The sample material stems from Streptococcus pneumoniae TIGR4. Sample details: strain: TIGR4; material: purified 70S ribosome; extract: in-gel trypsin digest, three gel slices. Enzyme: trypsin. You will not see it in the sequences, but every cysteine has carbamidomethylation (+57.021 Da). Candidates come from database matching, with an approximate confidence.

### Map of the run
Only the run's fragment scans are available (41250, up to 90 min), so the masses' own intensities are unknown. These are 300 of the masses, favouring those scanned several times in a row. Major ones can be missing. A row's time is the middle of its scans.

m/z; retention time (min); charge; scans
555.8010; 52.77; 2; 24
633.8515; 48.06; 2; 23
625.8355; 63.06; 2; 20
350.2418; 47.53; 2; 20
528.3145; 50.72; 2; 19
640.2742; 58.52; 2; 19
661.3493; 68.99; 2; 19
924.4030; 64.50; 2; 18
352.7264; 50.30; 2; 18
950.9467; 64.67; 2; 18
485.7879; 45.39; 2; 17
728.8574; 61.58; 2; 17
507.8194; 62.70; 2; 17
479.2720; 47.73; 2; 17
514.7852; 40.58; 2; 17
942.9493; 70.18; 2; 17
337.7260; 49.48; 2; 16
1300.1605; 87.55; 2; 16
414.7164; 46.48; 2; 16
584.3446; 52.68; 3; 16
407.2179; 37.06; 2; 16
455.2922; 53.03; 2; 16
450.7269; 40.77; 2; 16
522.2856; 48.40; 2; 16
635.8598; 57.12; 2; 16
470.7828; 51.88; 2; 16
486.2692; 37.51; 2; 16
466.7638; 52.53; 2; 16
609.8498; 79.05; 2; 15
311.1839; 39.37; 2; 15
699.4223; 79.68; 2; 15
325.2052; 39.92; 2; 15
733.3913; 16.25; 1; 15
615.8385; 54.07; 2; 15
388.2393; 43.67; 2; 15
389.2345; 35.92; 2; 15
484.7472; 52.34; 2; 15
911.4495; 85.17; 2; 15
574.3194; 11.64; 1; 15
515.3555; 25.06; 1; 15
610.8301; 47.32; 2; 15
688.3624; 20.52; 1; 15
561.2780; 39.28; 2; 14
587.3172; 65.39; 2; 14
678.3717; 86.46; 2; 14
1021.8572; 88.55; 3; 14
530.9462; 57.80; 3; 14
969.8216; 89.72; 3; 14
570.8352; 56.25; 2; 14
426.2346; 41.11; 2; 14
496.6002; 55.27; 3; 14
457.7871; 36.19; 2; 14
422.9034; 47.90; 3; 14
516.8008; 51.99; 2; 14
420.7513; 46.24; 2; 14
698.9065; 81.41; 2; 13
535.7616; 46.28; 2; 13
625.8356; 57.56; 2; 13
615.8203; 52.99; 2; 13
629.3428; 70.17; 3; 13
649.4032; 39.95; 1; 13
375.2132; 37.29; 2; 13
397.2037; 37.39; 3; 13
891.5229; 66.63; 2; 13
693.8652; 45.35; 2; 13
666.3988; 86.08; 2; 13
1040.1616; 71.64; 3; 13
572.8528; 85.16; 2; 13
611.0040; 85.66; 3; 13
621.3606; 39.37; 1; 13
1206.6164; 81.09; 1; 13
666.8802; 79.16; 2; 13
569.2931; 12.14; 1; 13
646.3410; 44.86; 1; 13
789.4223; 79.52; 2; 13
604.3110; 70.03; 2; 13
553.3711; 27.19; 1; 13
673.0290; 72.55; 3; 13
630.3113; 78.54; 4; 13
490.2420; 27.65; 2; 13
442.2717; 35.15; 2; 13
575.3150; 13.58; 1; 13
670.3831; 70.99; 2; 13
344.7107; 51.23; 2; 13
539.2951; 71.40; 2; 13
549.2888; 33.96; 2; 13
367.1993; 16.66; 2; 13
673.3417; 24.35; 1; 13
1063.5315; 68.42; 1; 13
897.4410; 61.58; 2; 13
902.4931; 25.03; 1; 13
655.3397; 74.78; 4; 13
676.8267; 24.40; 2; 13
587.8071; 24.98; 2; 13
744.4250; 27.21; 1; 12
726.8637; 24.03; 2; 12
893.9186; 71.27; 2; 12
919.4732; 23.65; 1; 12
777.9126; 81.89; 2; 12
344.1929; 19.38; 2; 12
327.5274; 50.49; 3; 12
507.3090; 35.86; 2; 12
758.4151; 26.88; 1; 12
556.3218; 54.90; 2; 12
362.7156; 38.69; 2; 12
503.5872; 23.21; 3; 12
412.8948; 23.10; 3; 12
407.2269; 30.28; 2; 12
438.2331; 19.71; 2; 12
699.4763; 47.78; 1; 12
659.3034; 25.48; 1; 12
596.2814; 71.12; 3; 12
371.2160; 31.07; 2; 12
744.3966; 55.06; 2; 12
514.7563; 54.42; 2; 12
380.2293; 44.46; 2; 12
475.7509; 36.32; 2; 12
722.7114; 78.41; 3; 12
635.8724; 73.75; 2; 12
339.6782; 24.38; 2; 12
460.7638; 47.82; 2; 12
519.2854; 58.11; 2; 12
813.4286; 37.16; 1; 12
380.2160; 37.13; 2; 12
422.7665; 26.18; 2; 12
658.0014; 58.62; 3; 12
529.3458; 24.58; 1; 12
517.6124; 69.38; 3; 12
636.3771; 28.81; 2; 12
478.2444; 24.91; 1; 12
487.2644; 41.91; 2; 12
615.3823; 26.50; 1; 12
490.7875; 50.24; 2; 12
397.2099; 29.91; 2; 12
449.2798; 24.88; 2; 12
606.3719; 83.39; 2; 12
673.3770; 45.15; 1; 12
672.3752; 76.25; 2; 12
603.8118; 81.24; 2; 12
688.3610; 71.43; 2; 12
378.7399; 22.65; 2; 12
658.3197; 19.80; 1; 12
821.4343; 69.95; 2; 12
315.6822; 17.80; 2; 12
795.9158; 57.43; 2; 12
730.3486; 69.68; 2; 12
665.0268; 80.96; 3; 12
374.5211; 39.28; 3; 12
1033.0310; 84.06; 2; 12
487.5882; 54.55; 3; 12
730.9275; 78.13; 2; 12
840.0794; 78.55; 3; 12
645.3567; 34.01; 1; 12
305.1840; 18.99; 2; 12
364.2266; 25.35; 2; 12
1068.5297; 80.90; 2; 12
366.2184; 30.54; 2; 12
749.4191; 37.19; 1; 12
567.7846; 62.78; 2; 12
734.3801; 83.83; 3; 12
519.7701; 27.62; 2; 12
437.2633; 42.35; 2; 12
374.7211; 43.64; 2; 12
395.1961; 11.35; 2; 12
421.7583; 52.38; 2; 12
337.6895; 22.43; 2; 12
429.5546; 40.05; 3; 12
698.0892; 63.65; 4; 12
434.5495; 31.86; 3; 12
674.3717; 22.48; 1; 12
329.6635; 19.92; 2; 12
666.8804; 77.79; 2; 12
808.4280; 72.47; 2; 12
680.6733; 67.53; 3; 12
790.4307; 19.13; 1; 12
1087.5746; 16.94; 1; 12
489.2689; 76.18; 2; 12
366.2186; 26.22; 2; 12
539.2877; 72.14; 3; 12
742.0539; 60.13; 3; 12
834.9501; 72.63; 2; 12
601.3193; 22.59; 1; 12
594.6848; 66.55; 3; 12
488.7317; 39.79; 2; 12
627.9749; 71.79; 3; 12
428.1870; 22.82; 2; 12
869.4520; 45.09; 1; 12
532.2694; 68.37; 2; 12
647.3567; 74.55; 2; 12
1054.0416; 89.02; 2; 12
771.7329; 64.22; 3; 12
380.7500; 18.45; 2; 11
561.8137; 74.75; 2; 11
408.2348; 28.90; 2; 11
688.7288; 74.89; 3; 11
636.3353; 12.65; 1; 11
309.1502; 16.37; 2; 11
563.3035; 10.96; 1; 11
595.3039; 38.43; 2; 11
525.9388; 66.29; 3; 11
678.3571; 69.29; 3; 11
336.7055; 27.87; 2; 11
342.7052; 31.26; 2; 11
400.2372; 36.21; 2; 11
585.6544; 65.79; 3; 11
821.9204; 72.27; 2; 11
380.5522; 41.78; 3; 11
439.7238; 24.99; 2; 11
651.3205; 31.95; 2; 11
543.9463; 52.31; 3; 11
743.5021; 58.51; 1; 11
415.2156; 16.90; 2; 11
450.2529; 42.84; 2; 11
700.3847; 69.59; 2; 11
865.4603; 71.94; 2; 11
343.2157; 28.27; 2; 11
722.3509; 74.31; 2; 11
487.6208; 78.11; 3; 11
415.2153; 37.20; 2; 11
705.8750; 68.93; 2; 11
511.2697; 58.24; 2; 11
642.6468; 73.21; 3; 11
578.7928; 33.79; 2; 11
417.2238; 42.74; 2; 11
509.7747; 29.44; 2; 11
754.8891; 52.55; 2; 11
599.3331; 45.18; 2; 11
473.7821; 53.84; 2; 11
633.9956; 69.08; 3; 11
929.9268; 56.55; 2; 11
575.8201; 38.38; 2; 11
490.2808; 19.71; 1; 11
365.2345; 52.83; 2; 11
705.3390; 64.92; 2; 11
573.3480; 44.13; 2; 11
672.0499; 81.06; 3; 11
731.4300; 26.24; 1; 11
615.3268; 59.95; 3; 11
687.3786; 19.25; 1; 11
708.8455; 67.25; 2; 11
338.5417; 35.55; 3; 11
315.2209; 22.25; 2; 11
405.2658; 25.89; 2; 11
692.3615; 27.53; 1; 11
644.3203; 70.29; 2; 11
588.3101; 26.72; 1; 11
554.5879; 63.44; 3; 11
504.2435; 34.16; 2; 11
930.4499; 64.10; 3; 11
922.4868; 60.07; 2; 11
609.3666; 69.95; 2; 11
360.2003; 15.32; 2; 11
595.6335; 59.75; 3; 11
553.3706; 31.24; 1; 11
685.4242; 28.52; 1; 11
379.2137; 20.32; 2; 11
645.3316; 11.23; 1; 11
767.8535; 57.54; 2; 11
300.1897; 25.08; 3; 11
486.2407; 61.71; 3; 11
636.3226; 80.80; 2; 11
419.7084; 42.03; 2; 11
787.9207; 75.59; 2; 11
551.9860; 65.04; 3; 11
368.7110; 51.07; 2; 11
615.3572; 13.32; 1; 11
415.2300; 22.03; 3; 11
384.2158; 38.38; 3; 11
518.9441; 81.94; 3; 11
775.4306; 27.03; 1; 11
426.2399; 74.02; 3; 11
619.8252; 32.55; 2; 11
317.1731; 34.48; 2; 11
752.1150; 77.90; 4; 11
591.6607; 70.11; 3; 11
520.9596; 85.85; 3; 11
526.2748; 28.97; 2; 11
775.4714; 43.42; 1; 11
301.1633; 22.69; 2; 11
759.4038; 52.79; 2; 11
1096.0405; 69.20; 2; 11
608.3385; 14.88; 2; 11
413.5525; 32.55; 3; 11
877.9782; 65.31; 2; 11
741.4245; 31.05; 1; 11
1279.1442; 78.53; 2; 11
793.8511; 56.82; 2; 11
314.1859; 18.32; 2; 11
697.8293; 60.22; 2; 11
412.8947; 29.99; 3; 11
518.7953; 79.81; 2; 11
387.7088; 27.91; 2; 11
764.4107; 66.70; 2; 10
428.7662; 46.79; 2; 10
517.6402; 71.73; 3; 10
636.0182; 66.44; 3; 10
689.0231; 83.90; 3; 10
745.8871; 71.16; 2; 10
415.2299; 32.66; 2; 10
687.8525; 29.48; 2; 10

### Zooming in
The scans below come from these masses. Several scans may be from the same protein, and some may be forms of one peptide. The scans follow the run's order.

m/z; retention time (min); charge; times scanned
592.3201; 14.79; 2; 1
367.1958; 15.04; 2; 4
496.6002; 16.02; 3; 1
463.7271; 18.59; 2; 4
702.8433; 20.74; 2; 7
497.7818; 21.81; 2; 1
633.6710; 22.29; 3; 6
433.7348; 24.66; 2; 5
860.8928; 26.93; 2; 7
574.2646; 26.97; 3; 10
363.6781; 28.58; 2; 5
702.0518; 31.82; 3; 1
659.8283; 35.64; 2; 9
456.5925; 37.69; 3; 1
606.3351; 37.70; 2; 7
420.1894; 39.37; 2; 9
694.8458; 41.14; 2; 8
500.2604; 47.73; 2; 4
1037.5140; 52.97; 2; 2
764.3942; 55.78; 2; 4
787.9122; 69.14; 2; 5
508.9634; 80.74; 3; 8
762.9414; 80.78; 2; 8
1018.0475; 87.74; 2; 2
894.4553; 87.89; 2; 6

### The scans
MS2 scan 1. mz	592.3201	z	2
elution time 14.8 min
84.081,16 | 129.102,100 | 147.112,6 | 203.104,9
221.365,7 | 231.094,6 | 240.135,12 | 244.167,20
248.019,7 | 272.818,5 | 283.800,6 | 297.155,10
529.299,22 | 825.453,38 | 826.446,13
Match: TEKPAQPSTPK (prob. 99%)
Annotated peaks: 147.112 is y_1, 244.167 is y_2, 529.299 is y_5, 825.453 is y_8, 231.094 is b_2, 129.102 is y_1-H2O, 203.104 is a_2, 297.155 is PAQ internal, 84.081 is imm. K-NH3

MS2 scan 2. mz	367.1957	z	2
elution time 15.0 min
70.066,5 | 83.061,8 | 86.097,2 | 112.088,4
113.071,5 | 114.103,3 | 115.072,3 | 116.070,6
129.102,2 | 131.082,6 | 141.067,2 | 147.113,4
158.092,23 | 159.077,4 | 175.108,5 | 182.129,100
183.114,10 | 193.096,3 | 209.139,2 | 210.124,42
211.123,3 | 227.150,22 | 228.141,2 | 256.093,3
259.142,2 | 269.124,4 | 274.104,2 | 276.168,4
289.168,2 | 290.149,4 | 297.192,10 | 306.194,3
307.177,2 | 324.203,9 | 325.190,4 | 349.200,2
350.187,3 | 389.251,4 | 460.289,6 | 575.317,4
Match: ASDALTR (prob. 98%)
Annotated peaks: 276.168 is y_2, 389.251 is y_3, 460.289 is y_4, 575.317 is y_5, 159.077 is b_2, 274.104 is b_3, 158.092 is y_1-NH3, 259.142 is y_2-NH3, 141.067 is b_2-H2O, 256.093 is b_3-H2O, 131.082 is a_2, 86.097 is imm. L/I, 112.088 is imm. R-NH3

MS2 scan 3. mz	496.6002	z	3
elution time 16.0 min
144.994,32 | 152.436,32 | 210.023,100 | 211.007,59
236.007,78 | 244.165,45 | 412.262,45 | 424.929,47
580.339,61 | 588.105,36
Match: EKPAEQPQPAPAPK (prob. 60%)
Annotated peaks: 244.165 is y_2, 412.262 is y_4, 580.339 is y_6

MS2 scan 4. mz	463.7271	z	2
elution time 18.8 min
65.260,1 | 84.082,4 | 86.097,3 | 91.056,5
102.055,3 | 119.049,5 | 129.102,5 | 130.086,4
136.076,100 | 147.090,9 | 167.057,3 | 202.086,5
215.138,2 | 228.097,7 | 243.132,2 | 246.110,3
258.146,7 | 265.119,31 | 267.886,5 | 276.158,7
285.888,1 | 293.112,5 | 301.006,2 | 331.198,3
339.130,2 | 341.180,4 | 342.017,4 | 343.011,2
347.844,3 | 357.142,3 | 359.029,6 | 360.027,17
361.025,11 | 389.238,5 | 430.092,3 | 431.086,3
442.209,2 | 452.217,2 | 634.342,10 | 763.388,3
Match: YEGSTLEK (prob. 95%)
Annotated peaks: 276.158 is y_2, 389.238 is y_3, 634.342 is y_6, 763.388 is y_7, 293.112 is b_2, 129.102 is y_1-H2O, 130.086 is y_1-NH3, 258.146 is y_2-H2O, 265.119 is a_2, 215.138 is TL internal, 228.097 is GST-H2O internal, 243.132 is LE internal, 246.110 is GST internal, 84.082 is imm. K-NH3, 86.097 is imm. L/I, 102.055 is imm. E, 136.076 is imm. Y

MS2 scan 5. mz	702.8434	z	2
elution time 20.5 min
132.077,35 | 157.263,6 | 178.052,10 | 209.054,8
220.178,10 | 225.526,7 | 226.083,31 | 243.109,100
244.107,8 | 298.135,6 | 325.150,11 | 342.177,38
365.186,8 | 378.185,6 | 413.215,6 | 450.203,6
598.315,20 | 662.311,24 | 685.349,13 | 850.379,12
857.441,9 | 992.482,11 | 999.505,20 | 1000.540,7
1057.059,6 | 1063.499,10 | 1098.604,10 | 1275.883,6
Match: NQVAAATSPAEAM[Oxidation]K (prob. 90%)
Annotated peaks: 365.186 is y_3, 662.311 is y_6, 992.482 is y_10, 1063.499 is y_11, 243.109 is b_2, 342.177 is b_3, 413.215 is b_4, 685.349 is y_7-CH4SO, 857.441 is y_9-CH4SO, 226.083 is b_2-NH3, 325.150 is b_3-NH3

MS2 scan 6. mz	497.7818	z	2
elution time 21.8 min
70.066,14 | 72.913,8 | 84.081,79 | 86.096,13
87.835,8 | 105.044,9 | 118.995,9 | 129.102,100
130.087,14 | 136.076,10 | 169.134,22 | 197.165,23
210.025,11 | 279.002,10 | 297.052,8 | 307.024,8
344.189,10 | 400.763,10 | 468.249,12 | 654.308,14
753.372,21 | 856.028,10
Match: KIVGESYAK (prob. 90%)
Annotated peaks: 468.249 is y_4, 654.308 is y_6, 753.372 is y_7, 129.102 is y_1-H2O, 130.087 is y_1-NH3, 84.081 is imm. K-NH3, 86.096 is imm. L/I, 136.076 is imm. Y

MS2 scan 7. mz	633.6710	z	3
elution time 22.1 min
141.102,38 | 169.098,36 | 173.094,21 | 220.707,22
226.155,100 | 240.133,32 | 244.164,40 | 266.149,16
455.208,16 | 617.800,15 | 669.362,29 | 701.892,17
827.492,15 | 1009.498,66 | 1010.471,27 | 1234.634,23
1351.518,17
Match: AEKPAPAPKPENPAEQPK (prob. 60%)
Annotated peaks: 244.164 is y_2, 669.362 is y_6, 1009.498 is y_9, 1234.634 is y_11, 226.155 is y_2-H2O, 240.133 is b_5-H2O^2, 173.094 is a_2, 266.149 is PAP internal

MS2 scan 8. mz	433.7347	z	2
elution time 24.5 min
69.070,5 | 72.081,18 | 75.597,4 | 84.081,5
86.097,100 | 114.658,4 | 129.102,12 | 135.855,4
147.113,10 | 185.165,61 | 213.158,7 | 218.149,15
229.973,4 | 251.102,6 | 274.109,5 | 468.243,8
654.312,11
Match: IVGESYAK (prob. 99%)
Annotated peaks: 147.113 is y_1, 218.149 is y_2, 468.243 is y_4, 654.312 is y_6, 213.158 is b_2, 129.102 is y_1-H2O, 185.165 is a_2, 251.102 is SY internal, 72.081 is imm. V, 84.081 is imm. K-NH3, 86.097 is imm. L/I

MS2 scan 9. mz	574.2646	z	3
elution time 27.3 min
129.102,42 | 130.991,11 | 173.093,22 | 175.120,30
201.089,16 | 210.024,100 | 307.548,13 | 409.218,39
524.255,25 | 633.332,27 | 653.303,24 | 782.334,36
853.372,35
Match: AEKPADQQAEEDYAR (prob. 90%)
Annotated peaks: 175.120 is y_1, 409.218 is y_3, 524.255 is y_4, 782.334 is y_6, 853.372 is y_7, 201.089 is b_2, 173.093 is a_2

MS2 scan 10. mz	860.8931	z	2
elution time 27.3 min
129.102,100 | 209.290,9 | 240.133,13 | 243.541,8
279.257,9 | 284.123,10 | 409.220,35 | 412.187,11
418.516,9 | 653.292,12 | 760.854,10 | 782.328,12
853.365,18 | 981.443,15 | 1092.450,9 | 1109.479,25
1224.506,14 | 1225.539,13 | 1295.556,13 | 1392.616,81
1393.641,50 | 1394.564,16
The same neutral mass as scan 9, in a different charge state and at about the same time. Recurring here: that scan's y_3, y_6 and y_7.
Match: AEKPADQQAEEDYAR (prob. 99%)
Annotated peaks: 409.220 is y_3, 653.292 is y_5, 782.328 is y_6, 853.365 is y_7, 981.443 is y_8, 1109.479 is y_9, 1224.506 is y_10, 1295.556 is y_11, 1392.616 is y_12, 760.854 is y_13^2, 1092.450 is y_9-NH3, 284.123 is PAD internal

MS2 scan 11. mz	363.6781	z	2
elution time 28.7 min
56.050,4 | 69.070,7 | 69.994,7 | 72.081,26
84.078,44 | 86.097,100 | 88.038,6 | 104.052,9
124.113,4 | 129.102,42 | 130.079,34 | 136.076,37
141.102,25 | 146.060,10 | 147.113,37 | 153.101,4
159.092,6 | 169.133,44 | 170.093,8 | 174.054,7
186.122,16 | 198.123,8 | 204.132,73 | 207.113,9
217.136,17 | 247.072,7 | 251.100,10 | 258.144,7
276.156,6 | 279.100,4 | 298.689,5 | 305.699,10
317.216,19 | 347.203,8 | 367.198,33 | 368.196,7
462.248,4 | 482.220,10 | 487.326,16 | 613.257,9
Match: not identified

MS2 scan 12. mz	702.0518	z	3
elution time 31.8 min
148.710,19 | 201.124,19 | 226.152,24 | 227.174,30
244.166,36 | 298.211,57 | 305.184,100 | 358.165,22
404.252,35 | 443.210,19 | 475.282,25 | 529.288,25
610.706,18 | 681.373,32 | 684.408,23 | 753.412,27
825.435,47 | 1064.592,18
Against scan 1, this peptide measures about 920.51 Da heavier. Recurring here: that scan's y_2, y_5 and y_8.
Match: LTQQQPPKTEKPAQPSTPK (prob. 60%)
Annotated peaks: 244.166 is y_2, 529.288 is y_5, 825.435 is y_8, 753.412 is y_14^2, 1064.592 is y_10-H2O

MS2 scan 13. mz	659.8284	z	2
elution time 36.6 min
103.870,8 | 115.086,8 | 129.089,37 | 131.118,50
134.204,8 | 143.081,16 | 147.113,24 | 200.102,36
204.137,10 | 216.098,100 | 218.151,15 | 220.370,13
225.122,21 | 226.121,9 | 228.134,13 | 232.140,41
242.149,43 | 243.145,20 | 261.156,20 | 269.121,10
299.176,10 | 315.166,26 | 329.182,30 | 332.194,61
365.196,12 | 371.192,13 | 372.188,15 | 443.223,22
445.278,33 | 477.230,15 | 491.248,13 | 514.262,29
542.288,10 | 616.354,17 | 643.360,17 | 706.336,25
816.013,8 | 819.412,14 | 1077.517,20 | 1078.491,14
Match: LQEELTNTENK (prob. 99%)
Annotated peaks: 147.113 is y_1, 261.156 is y_2, 491.248 is y_4, 706.336 is y_6, 819.412 is y_7, 1077.517 is y_9, 242.149 is b_2, 371.192 is b_3, 243.145 is y_2-H2O, 372.188 is y_3-H2O, 225.122 is b_2-NH3, 329.182 is LTN internal

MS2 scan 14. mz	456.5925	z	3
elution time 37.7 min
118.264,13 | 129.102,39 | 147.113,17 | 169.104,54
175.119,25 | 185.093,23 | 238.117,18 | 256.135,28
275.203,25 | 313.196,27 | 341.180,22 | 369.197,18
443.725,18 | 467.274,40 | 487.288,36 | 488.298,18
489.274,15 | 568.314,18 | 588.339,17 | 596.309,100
Match: RGVPGELATPDKK (prob. 99%)
Annotated peaks: 147.113 is y_1, 275.203 is y_2, 487.288 is y_4, 588.339 is y_5, 313.196 is b_3, 467.274 is b_5, 596.309 is b_6, 129.102 is y_1-H2O, 341.180 is PDK internal

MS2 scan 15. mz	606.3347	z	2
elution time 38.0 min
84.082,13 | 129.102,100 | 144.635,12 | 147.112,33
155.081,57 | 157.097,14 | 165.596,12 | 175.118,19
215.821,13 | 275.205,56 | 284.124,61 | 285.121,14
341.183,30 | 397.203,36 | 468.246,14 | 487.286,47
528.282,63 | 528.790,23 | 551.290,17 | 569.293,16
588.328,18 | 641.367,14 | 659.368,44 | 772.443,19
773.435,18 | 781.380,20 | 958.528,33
Compared with scan 14, this peptide measures about 156.10 Da lighter. Shared peaks include scan 14's y_1, y_2, y_4 and y_5. Moved by the same mass: scan 14's b_3 to 157.097 (b_2 here).
Match: GVPGELATPDKK (prob. 99%)
Annotated peaks: 147.112 is y_1, 275.205 is y_2, 487.286 is y_4, 588.328 is y_5, 659.368 is y_6, 772.443 is y_7, 958.528 is y_9, 528.282 is y_10^2, 157.097 is b_2, 641.367 is y_6-H2O, 129.102 is a_2, 155.081 is PG internal, 284.124 is PGE internal, 397.203 is PGEL internal, 569.293 is PGELAT internal

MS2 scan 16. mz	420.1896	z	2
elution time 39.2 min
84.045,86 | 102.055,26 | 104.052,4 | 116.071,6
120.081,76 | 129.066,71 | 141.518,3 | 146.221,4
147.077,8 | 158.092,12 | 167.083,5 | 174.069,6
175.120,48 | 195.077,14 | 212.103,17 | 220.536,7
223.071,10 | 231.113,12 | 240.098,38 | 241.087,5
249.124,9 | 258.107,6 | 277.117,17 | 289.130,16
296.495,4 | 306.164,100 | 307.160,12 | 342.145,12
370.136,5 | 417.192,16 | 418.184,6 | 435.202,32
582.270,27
Match: none found

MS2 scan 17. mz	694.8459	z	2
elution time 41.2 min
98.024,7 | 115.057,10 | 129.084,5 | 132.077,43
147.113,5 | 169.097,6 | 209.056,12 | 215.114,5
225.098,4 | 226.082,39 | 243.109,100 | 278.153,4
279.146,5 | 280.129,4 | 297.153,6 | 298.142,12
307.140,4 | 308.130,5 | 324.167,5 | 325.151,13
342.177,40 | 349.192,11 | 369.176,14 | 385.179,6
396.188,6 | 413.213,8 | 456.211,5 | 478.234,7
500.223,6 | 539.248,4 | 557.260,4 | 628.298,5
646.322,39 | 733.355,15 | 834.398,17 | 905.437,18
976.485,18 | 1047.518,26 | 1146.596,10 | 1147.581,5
Against scan 5, the neutral mass is about 15.99 Da lighter. The peaks in common include that scan's b_2, b_3 and b_4. Shifted by that mass: scan 5's y_3 to 349.192, y_6 to 646.322, y_10 to 976.485, y_11 to 1047.518.
Match: NQVAAATSPAEAMK (prob. 99%)
Annotated peaks: 147.113 is y_1, 278.153 is y_2, 349.192 is y_3, 478.234 is y_4, 646.322 is y_6, 733.355 is y_7, 834.398 is y_8, 905.437 is y_9, 976.485 is y_10, 1047.518 is y_11, 1146.596 is y_12, 243.109 is b_2, 342.177 is b_3, 413.213 is b_4, 225.098 is b_2-H2O, 226.082 is b_2-NH3, 324.167 is b_3-H2O, 325.151 is b_3-NH3, 396.188 is b_4-NH3, 215.114 is a_2, 169.097 is PA internal, 280.129 is PAE-H2O internal, 298.142 is PAE internal, 369.176 is PAEA internal

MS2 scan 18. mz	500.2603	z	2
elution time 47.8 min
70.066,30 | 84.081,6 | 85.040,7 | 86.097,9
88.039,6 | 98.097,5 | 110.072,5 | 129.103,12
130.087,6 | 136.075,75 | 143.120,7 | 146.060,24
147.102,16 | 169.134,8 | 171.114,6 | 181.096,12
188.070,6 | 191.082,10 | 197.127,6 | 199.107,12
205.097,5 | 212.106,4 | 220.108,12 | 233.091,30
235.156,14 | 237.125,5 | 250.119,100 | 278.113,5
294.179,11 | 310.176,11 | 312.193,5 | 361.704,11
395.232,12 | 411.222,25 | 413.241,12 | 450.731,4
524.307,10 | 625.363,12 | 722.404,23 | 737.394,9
Match: NYPTITYK (prob. 99%)
Annotated peaks: 310.176 is y_2, 411.222 is y_3, 524.307 is y_4, 625.363 is y_5, 722.404 is y_6, 361.704 is y_6^2, 278.113 is b_2, 129.103 is y_1-H2O, 130.087 is y_1-NH3, 250.119 is a_2, 171.114 is PT-CO internal, 181.096 is PT-H2O internal, 199.107 is PT internal, 294.179 is PTI-H2O internal, 312.193 is PTI internal, 413.241 is PTIT internal, 70.066 is imm. P, 84.081 is imm. K-NH3, 86.097 is imm. L/I, 136.075 is imm. Y

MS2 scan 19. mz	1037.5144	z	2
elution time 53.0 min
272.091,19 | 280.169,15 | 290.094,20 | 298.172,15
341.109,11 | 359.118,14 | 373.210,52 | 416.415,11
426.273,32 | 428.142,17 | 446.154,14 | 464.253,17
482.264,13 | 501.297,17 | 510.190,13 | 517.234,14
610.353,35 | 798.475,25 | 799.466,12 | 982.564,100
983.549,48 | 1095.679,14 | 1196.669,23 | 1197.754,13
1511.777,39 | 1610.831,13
Match: SSDSSVGEETLPSPSLKPEK (prob. 90%)
Annotated peaks: 373.210 is y_3, 501.297 is y_4, 798.475 is y_7, 982.564 is y_9, 1196.669 is y_11, 1511.777 is y_14, 1610.831 is y_15, 290.094 is b_3, 272.091 is b_3-H2O, 359.118 is b_4-H2O, 446.154 is b_5-H2O, 298.172 is LPS internal

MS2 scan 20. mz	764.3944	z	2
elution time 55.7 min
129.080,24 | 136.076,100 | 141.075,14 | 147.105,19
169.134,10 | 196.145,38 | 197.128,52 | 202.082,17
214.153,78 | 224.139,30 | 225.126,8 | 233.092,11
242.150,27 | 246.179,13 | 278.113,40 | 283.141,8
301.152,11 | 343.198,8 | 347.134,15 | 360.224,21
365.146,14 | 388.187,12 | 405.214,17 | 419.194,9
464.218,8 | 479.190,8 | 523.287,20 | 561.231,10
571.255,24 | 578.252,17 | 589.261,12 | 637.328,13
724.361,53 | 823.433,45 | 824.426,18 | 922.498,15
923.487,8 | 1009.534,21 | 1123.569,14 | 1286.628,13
Match: QLYNSVVSNYNVK (prob. 99%)
Annotated peaks: 246.179 is y_2, 360.224 is y_3, 523.287 is y_4, 637.328 is y_5, 724.361 is y_6, 823.433 is y_7, 922.498 is y_8, 1009.534 is y_9, 1123.569 is y_10, 1286.628 is y_11, 242.150 is b_2, 405.214 is b_3, 343.198 is y_3-NH3, 224.139 is b_2-H2O, 225.126 is b_2-NH3, 388.187 is b_3-NH3, 589.261 is b_5-NH3, 214.153 is a_2, 202.082 is NS internal, 278.113 is YN internal, 283.141 is NSV-H2O internal, 301.152 is NSV internal, 347.134 is YNS-H2O internal, 365.146 is YNS internal, 479.190 is SNYN internal, 136.076 is imm. Y

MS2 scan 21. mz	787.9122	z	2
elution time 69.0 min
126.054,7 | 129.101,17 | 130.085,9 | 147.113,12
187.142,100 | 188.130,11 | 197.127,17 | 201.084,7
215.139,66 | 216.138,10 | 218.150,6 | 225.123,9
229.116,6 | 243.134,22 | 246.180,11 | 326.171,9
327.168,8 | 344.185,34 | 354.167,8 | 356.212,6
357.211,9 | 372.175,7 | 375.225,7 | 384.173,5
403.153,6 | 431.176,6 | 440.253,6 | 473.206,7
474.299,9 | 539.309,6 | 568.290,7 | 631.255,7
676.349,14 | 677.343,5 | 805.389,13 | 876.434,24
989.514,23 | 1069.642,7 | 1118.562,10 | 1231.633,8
Match: TLELEIAESDVEVK (prob. 50%) or TIELEIAESDVEVK (prob. 50%)
These differ only by I and L, which have the same mass.
Annotated peaks under the best match: 147.113 is y_1, 246.180 is y_2, 375.225 is y_3, 474.299 is y_4, 676.349 is y_6, 805.389 is y_7, 876.434 is y_8, 989.514 is y_9, 1118.562 is y_10, 1231.633 is y_11, 215.139 is b_2, 344.185 is b_3, 129.101 is y_1-H2O, 130.085 is y_1-NH3, 357.211 is y_3-H2O, 197.127 is b_2-H2O, 326.171 is b_3-H2O, 568.290 is b_5-H2O, 187.142 is a_2, 225.123 is LE-H2O internal, 229.116 is VE internal, 243.134 is LE internal, 354.167 is ELE-H2O internal, 372.175 is ELE internal, 431.176 is ESDV internal

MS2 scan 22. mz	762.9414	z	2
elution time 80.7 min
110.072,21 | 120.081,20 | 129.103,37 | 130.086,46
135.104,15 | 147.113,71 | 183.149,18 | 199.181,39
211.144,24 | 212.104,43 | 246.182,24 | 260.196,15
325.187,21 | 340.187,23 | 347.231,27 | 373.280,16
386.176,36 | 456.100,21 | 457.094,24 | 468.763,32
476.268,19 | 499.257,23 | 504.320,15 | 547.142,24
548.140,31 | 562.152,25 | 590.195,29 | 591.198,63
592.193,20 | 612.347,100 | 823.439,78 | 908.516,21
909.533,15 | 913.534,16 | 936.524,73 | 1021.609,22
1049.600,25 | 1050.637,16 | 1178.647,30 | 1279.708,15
Match: RNDLLPNLIETVK (prob. 99%)
Annotated peaks: 147.113 is y_1, 246.182 is y_2, 347.231 is y_3, 476.268 is y_4, 913.534 is y_8, 386.176 is b_3, 499.257 is b_4, 612.347 is b_5, 823.439 is b_7, 936.524 is b_8, 468.763 is b_8^2, 1049.600 is b_9, 1178.647 is b_10, 1279.708 is b_11, 129.103 is y_1-H2O, 130.086 is y_1-NH3, 1021.609 is a_9, 183.149 is LP-CO internal, 211.144 is LP internal, 212.104 is PN internal, 325.187 is LPN internal

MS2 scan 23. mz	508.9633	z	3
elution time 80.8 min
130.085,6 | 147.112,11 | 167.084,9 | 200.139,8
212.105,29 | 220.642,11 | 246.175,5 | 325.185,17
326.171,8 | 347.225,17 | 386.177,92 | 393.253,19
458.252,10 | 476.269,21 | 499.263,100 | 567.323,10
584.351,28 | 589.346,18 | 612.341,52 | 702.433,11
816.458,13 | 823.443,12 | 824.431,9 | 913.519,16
Same neutral mass as scan 22, in a different charge state and at about the same time. Shared peaks include scan 22's b_3, b_4, b_5, b_7, y_1, y_3, y_4 and y_8.
Match: RNDLLPNLIETVK (prob. 99%)
Annotated peaks: 147.112 is y_1, 347.225 is y_3, 476.269 is y_4, 589.346 is y_5, 702.433 is y_6, 913.519 is y_8, 386.177 is b_3, 499.263 is b_4, 612.341 is b_5, 823.443 is b_7, 130.085 is y_1-NH3, 458.252 is y_4-H2O, 584.351 is a_5, 325.185 is LPN internal

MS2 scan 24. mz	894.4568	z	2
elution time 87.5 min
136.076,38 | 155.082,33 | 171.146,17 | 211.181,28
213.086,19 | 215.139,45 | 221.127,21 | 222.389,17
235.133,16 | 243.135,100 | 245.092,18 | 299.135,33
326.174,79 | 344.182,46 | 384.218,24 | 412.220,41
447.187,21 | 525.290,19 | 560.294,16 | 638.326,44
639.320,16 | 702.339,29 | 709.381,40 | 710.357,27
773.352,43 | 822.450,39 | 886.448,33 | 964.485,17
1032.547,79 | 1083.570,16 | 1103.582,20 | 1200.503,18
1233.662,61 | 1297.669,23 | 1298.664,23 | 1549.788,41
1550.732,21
Match: LETFPSNIIAGM[Oxidation]FGFK (prob. 90%)
Annotated peaks: 702.339 is y_6, 773.352 is y_7, 886.448 is y_8, 1297.669 is y_12, 243.135 is b_2, 344.182 is b_3, 822.450 is y_8-CH4SO, 1233.662 is y_12-CH4SO, 326.174 is b_3-H2O, 215.139 is a_2, 299.135 is PSN internal, 412.220 is PSNI internal, 1298.664 is y_12+i

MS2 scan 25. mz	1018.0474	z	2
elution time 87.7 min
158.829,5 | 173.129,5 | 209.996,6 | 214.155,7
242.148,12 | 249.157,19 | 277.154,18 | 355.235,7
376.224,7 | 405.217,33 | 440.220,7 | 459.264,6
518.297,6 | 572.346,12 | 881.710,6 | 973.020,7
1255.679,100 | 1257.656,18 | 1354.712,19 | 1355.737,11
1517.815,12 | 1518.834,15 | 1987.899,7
Match: YLQLYVPTQEVEQLVGR (prob. 90%)
Annotated peaks: 572.346 is y_5, 1255.679 is y_11, 1354.712 is y_12, 1517.815 is y_13, 277.154 is b_2, 405.217 is b_3, 518.297 is b_4, 249.157 is a_2, 214.155 is LQ-CO internal, 242.148 is LQ internal, 355.235 is LQL internal, 376.224 is LYV internal

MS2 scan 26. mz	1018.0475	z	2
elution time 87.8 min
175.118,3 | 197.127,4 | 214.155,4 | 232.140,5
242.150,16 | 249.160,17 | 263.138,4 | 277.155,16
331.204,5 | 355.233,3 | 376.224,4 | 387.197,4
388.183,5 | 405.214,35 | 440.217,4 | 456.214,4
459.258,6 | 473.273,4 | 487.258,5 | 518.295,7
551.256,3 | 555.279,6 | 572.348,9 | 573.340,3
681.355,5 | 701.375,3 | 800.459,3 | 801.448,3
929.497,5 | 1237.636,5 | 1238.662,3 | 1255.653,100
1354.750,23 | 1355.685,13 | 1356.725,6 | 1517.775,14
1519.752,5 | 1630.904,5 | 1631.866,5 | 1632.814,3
The same precursor as scan 25 and at about the same time. Shared peaks include that scan's b_2, b_3, b_4, y_5 and y_11.
Match: YLQLYVPTQEVEQLVGR (prob. 99%)
Annotated peaks: 175.118 is y_1, 232.140 is y_2, 331.204 is y_3, 572.348 is y_5, 800.459 is y_7, 929.497 is y_8, 1255.653 is y_11, 1354.750 is y_12, 1517.775 is y_13, 1630.904 is y_14, 277.155 is b_2, 405.214 is b_3, 518.295 is b_4, 681.355 is b_5, 1237.636 is y_11-H2O, 387.197 is b_3-H2O, 388.183 is b_3-NH3, 249.160 is a_2, 197.127 is VP internal, 214.155 is LQ-CO internal, 242.150 is LQ internal, 263.138 is YV internal, 355.233 is LQL internal, 473.273 is LYVP internal

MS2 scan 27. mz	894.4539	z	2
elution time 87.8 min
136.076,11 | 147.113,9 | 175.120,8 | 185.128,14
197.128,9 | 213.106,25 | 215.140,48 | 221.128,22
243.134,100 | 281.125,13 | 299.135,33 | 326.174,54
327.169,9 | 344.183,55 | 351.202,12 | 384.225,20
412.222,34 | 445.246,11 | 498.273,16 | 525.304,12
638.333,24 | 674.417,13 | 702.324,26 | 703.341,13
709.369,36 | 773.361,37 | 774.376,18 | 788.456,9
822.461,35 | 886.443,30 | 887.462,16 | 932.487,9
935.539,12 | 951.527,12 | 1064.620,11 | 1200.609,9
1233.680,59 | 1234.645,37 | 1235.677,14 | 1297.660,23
The same precursor as scan 24 and at about the same time. Shared peaks include scan 24's b_2, b_3, y_6, y_7, y_8 and y_12.
Match: LETFPSNIIAGM[Oxidation]FGFK (prob. 99%)
Annotated peaks: 147.113 is y_1, 351.202 is y_3, 498.273 is y_4, 702.324 is y_6, 773.361 is y_7, 886.443 is y_8, 1200.609 is y_11, 1297.660 is y_12, 243.134 is b_2, 344.183 is b_3, 638.333 is y_6-CH4SO, 709.369 is y_7-CH4SO, 935.539 is y_9-CH4SO, 326.174 is b_3-H2O, 215.140 is a_2, 185.128 is IA internal, 281.125 is PSN-H2O internal, 299.135 is PSN internal, 412.222 is PSNI internal, 525.304 is PSNII internal

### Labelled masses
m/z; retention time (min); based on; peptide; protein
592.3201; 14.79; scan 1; TEKPAQPSTPK; cbpA
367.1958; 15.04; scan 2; ASDALTR; lemA
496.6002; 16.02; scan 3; EKPAEQPQPAPAPK (uncertain); cbpA, if the peptide is right
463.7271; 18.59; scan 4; YEGSTLEK; lemA
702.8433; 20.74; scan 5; NQVAAATSPAEAM[Oxidation]K; lemA
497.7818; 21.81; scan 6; KIVGESYAK; cbpA
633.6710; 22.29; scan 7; AEKPAPAPKPENPAEQPK (uncertain); cbpA, if the peptide is right
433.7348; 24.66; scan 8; IVGESYAK; cbpA
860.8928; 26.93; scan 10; AEKPADQQAEEDYAR; cbpA
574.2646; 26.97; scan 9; AEKPADQQAEEDYAR; cbpA
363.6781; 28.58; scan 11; unassigned; -
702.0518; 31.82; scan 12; LTQQQPPKTEKPAQPSTPK (uncertain); cbpA, if the peptide is right
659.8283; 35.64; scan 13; LQEELTNTENK; lemA
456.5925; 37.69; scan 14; RGVPGELATPDKK; cbpA
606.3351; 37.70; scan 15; GVPGELATPDKK; cbpA
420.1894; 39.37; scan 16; unassigned; -
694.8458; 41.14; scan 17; NQVAAATSPAEAMK; lemA
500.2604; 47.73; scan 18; NYPTITYK; cbpA
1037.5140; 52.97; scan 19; SSDSSVGEETLPSPSLKPEK; cbpA
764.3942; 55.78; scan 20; QLYNSVVSNYNVK; lemA
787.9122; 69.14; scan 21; TLELEIAESDVEVK (I or L uncertain); cbpA
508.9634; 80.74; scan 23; RNDLLPNLIETVK; lemA
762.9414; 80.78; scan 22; RNDLLPNLIETVK; lemA
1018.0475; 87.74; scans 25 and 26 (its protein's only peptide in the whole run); YLQLYVPTQEVEQLVGR; SP_0748 (rests on one peptide)
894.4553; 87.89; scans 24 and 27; LETFPSNIIAGM[Oxidation]FGFK; lemA

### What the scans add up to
- Scans 1, 6, 8, 9, 10, 14, 15, 18, 19 and 21: 9 peptides of Choline binding protein A (cbpA, A0A0H2US50). These scans cover residues 84-92, 204-225, 294-306, 312-331, 473-487 and 504-514 of its 693 residues. Scans 3, 7 and 12 may belong here too.
- Scans 2, 4, 5, 13, 17, 20, 22, 23, 24 and 27: 7 peptides of LemA protein (lemA, A0A0H2UQI3). These scans cover residues 44-56, 61-68, 74-94, 118-128 and 134-162 of its 186 residues.